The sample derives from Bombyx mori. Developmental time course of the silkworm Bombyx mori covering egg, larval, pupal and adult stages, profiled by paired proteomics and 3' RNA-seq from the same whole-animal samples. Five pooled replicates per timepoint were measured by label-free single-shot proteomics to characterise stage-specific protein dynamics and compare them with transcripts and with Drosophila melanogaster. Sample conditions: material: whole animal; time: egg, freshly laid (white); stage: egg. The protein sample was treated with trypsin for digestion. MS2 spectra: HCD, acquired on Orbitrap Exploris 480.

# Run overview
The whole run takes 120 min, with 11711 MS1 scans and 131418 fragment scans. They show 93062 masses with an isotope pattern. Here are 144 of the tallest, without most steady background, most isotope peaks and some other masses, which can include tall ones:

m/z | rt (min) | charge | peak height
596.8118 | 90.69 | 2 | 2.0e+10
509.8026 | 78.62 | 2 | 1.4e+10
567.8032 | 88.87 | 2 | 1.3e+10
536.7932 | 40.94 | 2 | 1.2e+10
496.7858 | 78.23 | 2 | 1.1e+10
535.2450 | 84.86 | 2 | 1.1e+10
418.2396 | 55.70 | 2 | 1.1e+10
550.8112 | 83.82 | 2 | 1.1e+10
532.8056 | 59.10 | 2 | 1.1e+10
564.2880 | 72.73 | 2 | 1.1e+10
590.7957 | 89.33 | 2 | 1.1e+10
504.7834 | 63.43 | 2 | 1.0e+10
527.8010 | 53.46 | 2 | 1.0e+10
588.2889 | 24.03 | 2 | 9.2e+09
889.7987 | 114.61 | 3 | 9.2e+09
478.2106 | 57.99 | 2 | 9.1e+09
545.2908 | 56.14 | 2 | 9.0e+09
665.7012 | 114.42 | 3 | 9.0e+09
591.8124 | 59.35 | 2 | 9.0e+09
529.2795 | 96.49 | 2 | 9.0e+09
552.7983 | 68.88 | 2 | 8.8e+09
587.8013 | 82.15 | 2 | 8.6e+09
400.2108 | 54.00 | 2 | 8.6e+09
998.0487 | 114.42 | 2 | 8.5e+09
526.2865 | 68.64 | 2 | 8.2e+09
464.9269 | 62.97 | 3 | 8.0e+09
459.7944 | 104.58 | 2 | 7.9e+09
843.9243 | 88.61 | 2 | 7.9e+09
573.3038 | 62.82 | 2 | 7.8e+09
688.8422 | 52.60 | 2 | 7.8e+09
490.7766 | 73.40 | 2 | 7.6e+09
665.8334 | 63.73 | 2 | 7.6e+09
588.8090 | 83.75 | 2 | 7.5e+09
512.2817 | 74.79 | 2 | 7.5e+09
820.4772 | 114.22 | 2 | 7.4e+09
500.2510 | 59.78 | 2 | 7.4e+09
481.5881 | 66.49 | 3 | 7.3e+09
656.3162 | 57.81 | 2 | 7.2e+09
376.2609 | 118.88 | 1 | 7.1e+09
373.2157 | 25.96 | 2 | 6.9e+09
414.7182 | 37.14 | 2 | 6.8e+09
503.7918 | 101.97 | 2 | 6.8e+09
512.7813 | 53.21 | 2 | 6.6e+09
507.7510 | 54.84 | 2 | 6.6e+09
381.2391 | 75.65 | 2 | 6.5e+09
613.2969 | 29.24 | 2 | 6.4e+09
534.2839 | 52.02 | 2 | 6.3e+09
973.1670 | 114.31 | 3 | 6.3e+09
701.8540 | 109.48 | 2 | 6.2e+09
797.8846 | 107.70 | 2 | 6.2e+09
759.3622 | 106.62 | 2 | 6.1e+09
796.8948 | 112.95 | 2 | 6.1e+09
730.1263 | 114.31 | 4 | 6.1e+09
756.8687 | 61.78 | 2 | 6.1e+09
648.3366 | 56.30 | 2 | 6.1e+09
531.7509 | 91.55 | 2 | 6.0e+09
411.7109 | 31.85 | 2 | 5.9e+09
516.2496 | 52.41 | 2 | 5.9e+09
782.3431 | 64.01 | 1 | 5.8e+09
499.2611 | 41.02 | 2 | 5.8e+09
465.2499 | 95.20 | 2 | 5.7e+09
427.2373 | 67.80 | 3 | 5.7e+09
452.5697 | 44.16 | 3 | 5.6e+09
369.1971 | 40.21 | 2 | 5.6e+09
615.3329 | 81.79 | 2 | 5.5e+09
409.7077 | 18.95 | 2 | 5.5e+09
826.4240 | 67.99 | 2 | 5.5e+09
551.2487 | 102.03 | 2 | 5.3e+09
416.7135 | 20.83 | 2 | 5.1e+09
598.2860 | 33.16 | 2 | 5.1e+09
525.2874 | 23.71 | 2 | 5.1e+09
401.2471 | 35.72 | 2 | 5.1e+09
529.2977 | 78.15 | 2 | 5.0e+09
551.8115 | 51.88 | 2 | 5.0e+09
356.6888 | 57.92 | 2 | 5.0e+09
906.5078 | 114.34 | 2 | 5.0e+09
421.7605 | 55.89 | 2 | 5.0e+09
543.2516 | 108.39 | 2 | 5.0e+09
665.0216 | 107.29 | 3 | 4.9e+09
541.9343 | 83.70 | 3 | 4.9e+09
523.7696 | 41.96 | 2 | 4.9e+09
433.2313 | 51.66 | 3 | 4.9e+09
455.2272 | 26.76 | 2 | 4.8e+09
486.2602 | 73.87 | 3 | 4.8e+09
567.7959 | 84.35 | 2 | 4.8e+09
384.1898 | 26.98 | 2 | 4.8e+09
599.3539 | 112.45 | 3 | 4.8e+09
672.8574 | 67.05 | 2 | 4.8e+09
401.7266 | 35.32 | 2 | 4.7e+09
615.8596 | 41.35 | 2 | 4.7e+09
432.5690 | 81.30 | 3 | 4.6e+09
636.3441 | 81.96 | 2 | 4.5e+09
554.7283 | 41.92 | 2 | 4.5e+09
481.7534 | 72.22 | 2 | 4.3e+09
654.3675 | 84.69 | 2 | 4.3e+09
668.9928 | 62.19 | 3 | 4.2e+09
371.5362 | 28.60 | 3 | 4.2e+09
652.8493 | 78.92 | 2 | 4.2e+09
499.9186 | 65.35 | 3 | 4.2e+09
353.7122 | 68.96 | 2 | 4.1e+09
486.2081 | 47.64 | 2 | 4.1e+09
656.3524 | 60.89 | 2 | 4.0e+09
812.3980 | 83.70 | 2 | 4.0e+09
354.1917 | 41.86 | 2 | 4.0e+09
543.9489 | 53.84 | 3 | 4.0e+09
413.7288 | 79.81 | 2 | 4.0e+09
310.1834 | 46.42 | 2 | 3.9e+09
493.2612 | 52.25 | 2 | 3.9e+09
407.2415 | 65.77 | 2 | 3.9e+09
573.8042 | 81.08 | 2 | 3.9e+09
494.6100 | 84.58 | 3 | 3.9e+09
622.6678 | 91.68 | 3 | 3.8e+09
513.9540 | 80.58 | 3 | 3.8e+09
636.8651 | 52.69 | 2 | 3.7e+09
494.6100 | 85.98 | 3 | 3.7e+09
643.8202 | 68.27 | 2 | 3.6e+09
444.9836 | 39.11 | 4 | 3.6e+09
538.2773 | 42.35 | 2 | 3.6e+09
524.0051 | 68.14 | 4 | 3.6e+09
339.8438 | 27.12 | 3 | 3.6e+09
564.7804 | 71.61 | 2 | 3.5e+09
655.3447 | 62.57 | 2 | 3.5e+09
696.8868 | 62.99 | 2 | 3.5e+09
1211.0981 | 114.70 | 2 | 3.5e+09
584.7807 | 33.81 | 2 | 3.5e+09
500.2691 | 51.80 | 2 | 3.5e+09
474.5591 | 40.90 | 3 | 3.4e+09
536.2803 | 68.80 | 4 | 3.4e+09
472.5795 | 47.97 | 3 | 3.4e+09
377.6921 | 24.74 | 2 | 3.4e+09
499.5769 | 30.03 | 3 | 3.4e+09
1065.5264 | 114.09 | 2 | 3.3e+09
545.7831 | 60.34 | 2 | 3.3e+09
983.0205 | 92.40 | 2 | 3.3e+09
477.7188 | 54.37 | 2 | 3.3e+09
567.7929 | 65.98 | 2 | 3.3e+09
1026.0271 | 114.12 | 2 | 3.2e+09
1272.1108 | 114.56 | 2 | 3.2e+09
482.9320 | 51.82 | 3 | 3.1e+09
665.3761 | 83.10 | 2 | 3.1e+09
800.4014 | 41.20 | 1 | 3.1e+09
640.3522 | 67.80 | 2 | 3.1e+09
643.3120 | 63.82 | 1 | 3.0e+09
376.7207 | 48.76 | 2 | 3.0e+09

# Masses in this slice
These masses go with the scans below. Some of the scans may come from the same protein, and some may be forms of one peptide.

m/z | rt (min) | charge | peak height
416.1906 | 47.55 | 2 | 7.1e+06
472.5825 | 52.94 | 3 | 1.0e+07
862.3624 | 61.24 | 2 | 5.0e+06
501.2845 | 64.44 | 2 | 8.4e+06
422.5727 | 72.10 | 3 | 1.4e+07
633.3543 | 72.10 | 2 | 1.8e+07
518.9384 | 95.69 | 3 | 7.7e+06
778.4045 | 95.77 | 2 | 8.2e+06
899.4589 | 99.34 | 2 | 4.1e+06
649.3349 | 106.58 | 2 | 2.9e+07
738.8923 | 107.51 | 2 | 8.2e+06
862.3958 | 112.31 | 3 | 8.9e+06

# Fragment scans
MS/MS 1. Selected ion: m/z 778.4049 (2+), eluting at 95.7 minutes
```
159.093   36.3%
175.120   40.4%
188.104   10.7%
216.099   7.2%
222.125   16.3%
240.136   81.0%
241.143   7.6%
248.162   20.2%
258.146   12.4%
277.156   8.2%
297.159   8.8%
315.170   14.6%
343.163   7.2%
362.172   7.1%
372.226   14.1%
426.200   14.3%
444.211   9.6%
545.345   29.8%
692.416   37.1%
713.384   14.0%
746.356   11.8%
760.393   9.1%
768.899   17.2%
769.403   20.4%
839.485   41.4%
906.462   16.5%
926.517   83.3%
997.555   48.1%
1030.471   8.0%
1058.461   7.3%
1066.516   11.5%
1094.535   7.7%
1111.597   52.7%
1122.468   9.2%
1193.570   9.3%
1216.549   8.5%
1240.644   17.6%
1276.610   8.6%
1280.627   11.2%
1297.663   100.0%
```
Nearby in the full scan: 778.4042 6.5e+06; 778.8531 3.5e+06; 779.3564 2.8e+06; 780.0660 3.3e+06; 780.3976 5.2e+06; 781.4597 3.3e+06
Sequence: EKGENASFFGSLLR with an M+1 precursor (0.99)
Protein: Uncharacterized protein (A0A8R2AR60)
Assigned peaks: 175.12 (y_1 +R), 545.35 (y_5), 692.42 (y_6 +F), 839.49 (y_7 +F), 926.52 (y_8 +S), 997.56 (y_9 +A), 1111.60 (y_10 +N), 1240.64 (y_11 +E), 1297.66 (y_12 +G), 713.38 (y_13++ +K), 258.15 (b_2 +EK), 315.17 (b_3 +G), 444.21 (b_4 +E), 1280.63 (y_12-NH3), 240.14 (b_2-H2O), 297.16 (b_3-H2O), 426.20 (b_4-H2O), 768.90 (parent-H2O++), 769.40 (parent-H2O++ isotope)

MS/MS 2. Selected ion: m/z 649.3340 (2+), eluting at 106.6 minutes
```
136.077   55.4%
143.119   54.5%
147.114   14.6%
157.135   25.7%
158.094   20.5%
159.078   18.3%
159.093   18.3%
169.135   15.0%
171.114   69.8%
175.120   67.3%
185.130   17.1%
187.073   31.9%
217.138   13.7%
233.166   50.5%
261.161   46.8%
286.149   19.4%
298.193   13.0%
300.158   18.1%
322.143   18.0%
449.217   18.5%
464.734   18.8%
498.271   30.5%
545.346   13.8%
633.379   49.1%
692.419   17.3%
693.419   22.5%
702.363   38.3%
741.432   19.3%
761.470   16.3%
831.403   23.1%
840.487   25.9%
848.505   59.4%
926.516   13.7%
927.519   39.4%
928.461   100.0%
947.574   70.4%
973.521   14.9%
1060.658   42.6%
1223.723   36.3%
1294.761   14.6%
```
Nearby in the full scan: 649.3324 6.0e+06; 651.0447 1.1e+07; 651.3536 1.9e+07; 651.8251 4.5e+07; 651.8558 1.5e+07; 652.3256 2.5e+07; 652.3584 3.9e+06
Sequence: GENASFFGSLLR (0.90)
Protein: Uncharacterized protein (A0A8R2AR60)
Assigned peaks: 175.12 (y_1 +R), 545.35 (y_5), 692.42 (y_6 +F), 926.52 (y_8 +SF), 187.07 (b_2 +GE), 158.09 (y_1-NH3), 159.08 (a_2)

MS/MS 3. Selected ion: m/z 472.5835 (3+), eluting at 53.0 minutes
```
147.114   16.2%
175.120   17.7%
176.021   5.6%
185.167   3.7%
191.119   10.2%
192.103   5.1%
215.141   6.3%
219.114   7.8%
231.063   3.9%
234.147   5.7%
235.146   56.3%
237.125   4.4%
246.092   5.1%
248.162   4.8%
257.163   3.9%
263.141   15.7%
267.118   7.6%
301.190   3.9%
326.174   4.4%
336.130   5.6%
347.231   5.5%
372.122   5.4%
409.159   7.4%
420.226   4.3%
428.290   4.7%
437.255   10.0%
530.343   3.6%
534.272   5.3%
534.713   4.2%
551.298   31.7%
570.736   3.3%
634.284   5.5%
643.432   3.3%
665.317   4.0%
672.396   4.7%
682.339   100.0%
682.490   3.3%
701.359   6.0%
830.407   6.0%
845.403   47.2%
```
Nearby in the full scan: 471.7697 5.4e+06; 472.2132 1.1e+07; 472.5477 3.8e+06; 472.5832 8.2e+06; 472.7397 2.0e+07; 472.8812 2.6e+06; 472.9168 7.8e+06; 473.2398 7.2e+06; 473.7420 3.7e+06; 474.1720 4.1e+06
Sequence: not identified

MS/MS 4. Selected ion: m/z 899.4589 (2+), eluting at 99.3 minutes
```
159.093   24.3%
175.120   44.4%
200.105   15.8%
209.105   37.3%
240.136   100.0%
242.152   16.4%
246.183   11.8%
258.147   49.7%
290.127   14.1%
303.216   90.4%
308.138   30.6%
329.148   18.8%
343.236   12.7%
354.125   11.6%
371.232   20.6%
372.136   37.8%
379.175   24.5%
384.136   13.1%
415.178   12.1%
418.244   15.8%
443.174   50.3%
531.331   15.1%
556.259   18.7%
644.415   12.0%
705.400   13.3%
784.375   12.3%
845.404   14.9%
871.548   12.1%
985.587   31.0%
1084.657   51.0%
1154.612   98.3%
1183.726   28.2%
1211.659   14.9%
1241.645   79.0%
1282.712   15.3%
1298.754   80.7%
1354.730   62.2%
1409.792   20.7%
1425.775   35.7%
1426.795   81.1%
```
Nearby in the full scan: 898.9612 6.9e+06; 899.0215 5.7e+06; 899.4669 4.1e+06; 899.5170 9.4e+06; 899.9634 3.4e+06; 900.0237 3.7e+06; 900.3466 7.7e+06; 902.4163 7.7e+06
Sequence: unknown

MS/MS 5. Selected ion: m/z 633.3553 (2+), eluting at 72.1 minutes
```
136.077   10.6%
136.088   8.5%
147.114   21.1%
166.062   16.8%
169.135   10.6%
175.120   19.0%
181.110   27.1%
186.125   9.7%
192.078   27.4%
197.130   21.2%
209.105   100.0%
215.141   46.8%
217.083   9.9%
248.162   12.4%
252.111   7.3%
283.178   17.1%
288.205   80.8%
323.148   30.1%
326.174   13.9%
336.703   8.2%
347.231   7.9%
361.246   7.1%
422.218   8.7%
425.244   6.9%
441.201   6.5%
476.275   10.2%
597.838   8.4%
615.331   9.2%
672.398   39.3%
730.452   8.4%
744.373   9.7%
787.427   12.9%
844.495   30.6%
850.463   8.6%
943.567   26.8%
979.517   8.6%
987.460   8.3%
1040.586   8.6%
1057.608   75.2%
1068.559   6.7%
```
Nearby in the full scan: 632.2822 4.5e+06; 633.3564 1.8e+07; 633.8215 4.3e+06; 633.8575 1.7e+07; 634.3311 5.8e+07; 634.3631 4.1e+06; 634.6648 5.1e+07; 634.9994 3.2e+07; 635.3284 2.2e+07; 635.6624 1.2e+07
Sequence: AHNVNTLLDLR (0.99)
Protein: Uncharacterized protein (A0A8R2AR60)
Assigned peaks: 175.12 (y_1 +R), 288.21 (y_2 +L), 730.45 (y_6), 844.50 (y_7 +N), 943.57 (y_8 +V), 1057.61 (y_9 +N), 597.84 (y_10++ +H), 209.11 (b_2 +AH), 323.15 (b_3 +N), 422.22 (b_4 +V), 1040.59 (y_9-NH3), 181.11 (a_2), 197.13 (TL-H2O internal), 215.14 (TL internal), 252.11 (HN internal)

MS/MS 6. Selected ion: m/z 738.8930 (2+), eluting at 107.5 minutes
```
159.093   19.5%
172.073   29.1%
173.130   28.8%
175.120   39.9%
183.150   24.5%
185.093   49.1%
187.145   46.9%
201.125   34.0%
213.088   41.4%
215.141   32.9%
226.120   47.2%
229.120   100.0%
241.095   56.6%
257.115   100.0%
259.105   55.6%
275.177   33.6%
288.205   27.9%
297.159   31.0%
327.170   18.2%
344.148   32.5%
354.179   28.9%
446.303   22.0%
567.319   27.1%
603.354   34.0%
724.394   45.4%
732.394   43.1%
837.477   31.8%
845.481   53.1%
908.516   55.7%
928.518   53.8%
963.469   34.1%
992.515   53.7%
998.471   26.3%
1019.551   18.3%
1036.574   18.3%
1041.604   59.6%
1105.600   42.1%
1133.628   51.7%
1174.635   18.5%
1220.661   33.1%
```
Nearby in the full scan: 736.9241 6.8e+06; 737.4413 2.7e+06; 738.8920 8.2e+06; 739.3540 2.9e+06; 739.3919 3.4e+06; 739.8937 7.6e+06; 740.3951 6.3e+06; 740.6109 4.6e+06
Sequence: GNSIIM[+15.9949]LESLDRL (0.99)
Protein: Small nuclear ribonucleoprotein G (Q1HQ15)
Assigned peaks: 288.21 (y_2 +RL), 603.35 (y_5 +SLD), 732.39 (y_6 +E), 845.48 (y_7 +L), 992.52 (y_8 +M[+15.9949]), 1105.60 (y_9 +I), 172.07 (b_2 +GN), 259.11 (b_3 +S), 928.52 (y_8-CH4SO), 1041.60 (y_9-CH4SO), 241.10 (b_3-H2O), 354.18 (b_4-H2O)

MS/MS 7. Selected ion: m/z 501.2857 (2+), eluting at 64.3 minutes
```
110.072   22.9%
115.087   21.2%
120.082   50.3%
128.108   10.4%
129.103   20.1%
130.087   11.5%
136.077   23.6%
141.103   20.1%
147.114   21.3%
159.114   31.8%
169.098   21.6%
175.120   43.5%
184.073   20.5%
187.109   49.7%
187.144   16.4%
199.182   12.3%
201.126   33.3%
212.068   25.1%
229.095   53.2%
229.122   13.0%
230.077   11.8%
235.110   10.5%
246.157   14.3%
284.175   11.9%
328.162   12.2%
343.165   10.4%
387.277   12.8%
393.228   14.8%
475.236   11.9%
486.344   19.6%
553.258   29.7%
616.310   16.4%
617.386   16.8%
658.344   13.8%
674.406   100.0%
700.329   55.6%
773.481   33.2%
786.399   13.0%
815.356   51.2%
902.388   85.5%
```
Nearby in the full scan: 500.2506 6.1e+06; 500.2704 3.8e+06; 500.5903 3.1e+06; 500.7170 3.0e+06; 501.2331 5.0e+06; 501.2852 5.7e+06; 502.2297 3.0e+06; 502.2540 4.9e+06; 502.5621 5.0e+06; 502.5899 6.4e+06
Sequence: NNVGMVVIR (0.99)
Protein: Small nuclear ribonucleoprotein G (Q1HQ15)
Assigned peaks: 175.12 (y_1 +R), 387.28 (y_3 +VI), 486.34 (y_4 +V), 617.39 (y_5 +M), 674.41 (y_6 +G), 773.48 (y_7 +V), 229.10 (b_2 +NN), 328.16 (b_3 +V), 212.07 (b_2-NH3)
Further peaks fit a co-eluting peptide: VSDFC[+57.0215]FAR, charge 2, m/z 501.23; its peaks: 187.11 (b_2), 246.16 (y_2), 393.23 (y_3), 553.26 (y_4), 700.33 (y_5), 815.36 (y_6), 902.39 (y_7)

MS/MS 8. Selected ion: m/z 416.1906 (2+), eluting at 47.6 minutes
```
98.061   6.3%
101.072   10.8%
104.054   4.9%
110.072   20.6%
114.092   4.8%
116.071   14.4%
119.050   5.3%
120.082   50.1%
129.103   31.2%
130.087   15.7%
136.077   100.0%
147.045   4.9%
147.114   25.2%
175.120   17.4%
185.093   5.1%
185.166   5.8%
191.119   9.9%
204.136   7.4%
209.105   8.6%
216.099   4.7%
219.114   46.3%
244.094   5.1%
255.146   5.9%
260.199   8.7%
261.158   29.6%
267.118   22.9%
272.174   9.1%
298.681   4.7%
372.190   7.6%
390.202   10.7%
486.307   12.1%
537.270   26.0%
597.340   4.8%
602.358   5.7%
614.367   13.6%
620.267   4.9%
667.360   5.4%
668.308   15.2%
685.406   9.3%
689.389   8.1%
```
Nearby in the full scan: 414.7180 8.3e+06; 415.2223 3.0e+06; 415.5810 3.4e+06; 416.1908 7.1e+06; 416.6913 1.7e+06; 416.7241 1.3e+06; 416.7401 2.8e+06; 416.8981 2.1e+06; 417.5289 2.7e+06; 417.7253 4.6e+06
Sequence: YMFEGGK (0.99)
Protein: Uncharacterized protein (A0A8R2AR60)
Assigned peaks: 147.11 (y_1 +K), 204.14 (y_2 +G), 261.16 (y_3 +G), 390.20 (y_4 +E), 537.27 (y_5 +F), 668.31 (y_6 +M), 129.10 (y_1-H2O), 130.09 (y_1-NH3), 372.19 (y_4-H2O), 267.12 (a_2), 244.09 (EGG internal), 104.05 (imm(M)), 120.08 (imm(F)), 136.08 (imm(Y))

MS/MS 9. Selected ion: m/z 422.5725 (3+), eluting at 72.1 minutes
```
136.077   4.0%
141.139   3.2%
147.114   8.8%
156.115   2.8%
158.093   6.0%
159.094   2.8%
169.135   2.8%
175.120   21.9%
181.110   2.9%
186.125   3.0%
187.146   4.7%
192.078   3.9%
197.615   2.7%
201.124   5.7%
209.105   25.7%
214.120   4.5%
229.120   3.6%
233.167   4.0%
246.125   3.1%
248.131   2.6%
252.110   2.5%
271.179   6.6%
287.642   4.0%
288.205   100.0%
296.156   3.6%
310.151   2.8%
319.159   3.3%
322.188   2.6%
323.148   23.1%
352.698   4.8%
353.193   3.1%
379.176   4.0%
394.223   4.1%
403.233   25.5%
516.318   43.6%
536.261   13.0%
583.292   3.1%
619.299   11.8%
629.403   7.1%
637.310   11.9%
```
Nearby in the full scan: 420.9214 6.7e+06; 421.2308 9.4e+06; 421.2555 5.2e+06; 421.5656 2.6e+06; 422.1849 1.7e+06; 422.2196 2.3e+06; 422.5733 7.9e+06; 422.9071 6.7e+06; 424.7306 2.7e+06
The same neutral mass as scan 5, at another charge and at about the same time. Shared peaks include that scan's b_2, b_3, y_1 and y_2.
Sequence: AHNVNTLLDLR (0.99)
Protein: Uncharacterized protein (A0A8R2AR60)
Assigned peaks: 175.12 (y_1 +R), 288.21 (y_2 +L), 403.23 (y_3 +D), 516.32 (y_4 +L), 629.40 (y_5 +L), 209.11 (b_2 +AH), 323.15 (b_3 +N), 536.26 (b_5 +VN), 637.31 (b_6 +T), 319.16 (b_6++), 158.09 (y_1-NH3), 271.18 (y_2-NH3), 619.30 (b_6-H2O), 310.15 (b_6-H2O++), 181.11 (a_2), 186.13 (NV-CO internal), 201.12 (LD-CO internal), 214.12 (NV internal), 229.12 (LD internal), 252.11 (HN internal)

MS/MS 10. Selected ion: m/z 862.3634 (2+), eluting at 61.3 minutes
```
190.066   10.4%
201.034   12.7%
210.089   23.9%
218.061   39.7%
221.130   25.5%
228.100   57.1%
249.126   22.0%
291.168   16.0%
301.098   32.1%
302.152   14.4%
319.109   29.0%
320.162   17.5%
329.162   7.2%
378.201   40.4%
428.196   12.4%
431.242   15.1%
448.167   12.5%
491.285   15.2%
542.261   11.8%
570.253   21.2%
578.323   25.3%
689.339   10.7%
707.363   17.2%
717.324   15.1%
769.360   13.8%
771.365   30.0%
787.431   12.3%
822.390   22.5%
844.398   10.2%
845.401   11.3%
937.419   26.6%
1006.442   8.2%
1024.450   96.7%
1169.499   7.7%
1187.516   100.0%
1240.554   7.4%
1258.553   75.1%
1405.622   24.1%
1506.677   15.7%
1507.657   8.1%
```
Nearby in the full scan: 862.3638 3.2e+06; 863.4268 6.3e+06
Sequence: GC[+57.0215]TFAYSDDESLSGSK (0.99)
Protein: Uncharacterized protein (A0A8R2AR60)
Assigned peaks: 291.17 (y_3 +GSK), 378.20 (y_4 +S), 491.29 (y_5 +L), 578.32 (y_6 +S), 707.36 (y_7 +E), 822.39 (y_8 +D), 937.42 (y_9 +D), 1024.45 (y_10 +S), 1187.52 (y_11 +Y), 1258.55 (y_12 +A), 1405.62 (y_13 +F), 1506.68 (y_14 +T), 218.06 (b_2 +GC[+57.0215]), 319.11 (b_3 +T), 1006.44 (y_10-H2O), 1169.50 (y_11-H2O), 301.10 (b_3-H2O), 448.17 (b_4-H2O), 190.07 (a_2), 221.13 (TF-CO internal), 249.13 (TF internal), 302.15 (TFA-H2O internal), 320.16 (TFA internal)

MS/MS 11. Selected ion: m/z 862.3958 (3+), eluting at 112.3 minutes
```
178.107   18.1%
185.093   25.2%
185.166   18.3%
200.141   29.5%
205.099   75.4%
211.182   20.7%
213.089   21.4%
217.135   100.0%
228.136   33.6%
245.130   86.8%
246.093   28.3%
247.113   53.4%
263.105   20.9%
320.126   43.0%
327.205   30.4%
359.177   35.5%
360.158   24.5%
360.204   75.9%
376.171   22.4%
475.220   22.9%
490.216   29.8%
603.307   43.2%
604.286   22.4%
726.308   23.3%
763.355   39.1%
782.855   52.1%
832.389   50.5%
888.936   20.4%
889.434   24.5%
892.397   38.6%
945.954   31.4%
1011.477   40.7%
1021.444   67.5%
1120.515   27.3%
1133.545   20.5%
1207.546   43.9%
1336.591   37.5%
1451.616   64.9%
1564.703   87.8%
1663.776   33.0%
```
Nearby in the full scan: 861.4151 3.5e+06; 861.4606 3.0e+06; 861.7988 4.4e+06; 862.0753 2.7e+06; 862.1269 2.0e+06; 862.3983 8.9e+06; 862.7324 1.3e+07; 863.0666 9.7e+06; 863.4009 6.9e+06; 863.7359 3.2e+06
Sequence: GFDPFMNLVLDESVEEC[+57.0215]KDGQR (0.99)
Protein: Small nuclear ribonucleoprotein G (Q1HQ15)
Assigned peaks: 360.20 (y_3 +GQR), 763.36 (y_6 +C[+57.0215]KD), 892.40 (y_7 +E), 1021.44 (y_8 +E), 1120.52 (y_9 +V), 1207.55 (y_10 +S), 1336.59 (y_11 +E), 1451.62 (y_12 +D), 726.31 (y_12++), 1564.70 (y_13 +L), 782.86 (y_13++), 1663.78 (y_14 +V), 832.39 (y_14++), 888.94 (y_15++ +L), 945.95 (y_16++ +N), 1011.48 (y_17++ +M), 1133.55 (y_19++ +PF), 205.10 (b_2 +GF), 320.13 (b_3 +D), 185.09 (DP-CO internal), 200.14 (NL-CO internal), 213.09 (DP internal), 217.14 (PF-CO internal), 228.14 (NL internal), 245.13 (PF internal), 246.09 (MN internal), 263.11 (FD internal), 327.21 (NLV internal), 359.18 (MNL internal), 360.16 (FDP internal), 376.17 (PFM internal), 490.22 (PFMN internal), 889.43 (y_15++ isotope)

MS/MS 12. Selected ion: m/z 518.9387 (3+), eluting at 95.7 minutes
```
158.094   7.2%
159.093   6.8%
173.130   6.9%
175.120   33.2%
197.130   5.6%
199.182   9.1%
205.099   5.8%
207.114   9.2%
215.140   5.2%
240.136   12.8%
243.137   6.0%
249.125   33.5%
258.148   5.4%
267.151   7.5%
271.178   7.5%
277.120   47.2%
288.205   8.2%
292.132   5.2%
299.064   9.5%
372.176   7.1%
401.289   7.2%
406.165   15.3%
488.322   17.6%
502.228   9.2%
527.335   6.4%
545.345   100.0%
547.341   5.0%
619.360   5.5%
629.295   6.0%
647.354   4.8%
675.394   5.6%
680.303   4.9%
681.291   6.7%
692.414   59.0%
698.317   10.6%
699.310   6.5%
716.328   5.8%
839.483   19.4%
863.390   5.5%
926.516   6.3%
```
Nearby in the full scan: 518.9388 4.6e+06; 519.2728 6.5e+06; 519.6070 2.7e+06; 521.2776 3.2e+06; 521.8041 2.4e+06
Relative to scan 2, this peptide measures about 257.14 Da heavier. Shared peaks include that scan's y_1, y_5, y_6 and y_8.
Sequence: EKGENASFFGSLLR (0.99)
Protein: Uncharacterized protein (A0A8R2AR60)
Assigned peaks: 175.12 (y_1 +R), 288.21 (y_2 +L), 401.29 (y_3 +L), 488.32 (y_4 +S), 545.35 (y_5 +G), 692.41 (y_6 +F), 839.48 (y_7 +F), 926.52 (y_8 +S), 258.15 (b_2 +EK), 629.30 (b_6), 716.33 (b_7 +S), 863.39 (b_8 +F), 158.09 (y_1-NH3), 271.18 (y_2-NH3), 527.34 (y_5-H2O), 240.14 (b_2-H2O), 698.32 (b_7-H2O), 205.10 (FG internal), 292.13 (FGS internal)

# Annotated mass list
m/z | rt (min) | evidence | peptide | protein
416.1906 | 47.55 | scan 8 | YMFEGGK | Uncharacterized protein (A0A8R2AR60)
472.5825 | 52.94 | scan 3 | unknown | -
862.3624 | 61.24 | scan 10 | GC[+57.0215]TFAYSDDESLSGSK | Uncharacterized protein (A0A8R2AR60)
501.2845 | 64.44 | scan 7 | NNVGMVVIR | Small nuclear ribonucleoprotein G (Q1HQ15)
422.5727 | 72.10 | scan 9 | AHNVNTLLDLR | Uncharacterized protein (A0A8R2AR60)
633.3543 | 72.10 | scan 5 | AHNVNTLLDLR | Uncharacterized protein (A0A8R2AR60)
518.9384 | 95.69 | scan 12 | EKGENASFFGSLLR | Uncharacterized protein (A0A8R2AR60)
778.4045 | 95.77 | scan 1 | EKGENASFFGSLLR with an M+1 precursor | Uncharacterized protein (A0A8R2AR60)
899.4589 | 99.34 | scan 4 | unknown | -
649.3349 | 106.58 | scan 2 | GENASFFGSLLR | Uncharacterized protein (A0A8R2AR60)
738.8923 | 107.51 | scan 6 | GNSIIM[+15.9949]LESLDRL | Small nuclear ribonucleoprotein G (Q1HQ15)
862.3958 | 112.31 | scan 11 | GFDPFMNLVLDESVEEC[+57.0215]KDGQR | Small nuclear ribonucleoprotein G (Q1HQ15)

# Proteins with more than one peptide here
- Scans 1, 2, 5, 8, 9, 10 and 12: 5 peptides of Uncharacterized protein (A0A8R2AR60). These scans cover residues 116-142, 150-163 and 195-201 of its 284 residues.
- Scans 6, 7 and 11: 3 peptides of Small nuclear ribonucleoprotein G (Q1HQ15). These scans cover residues 33-76 of its 76 residues.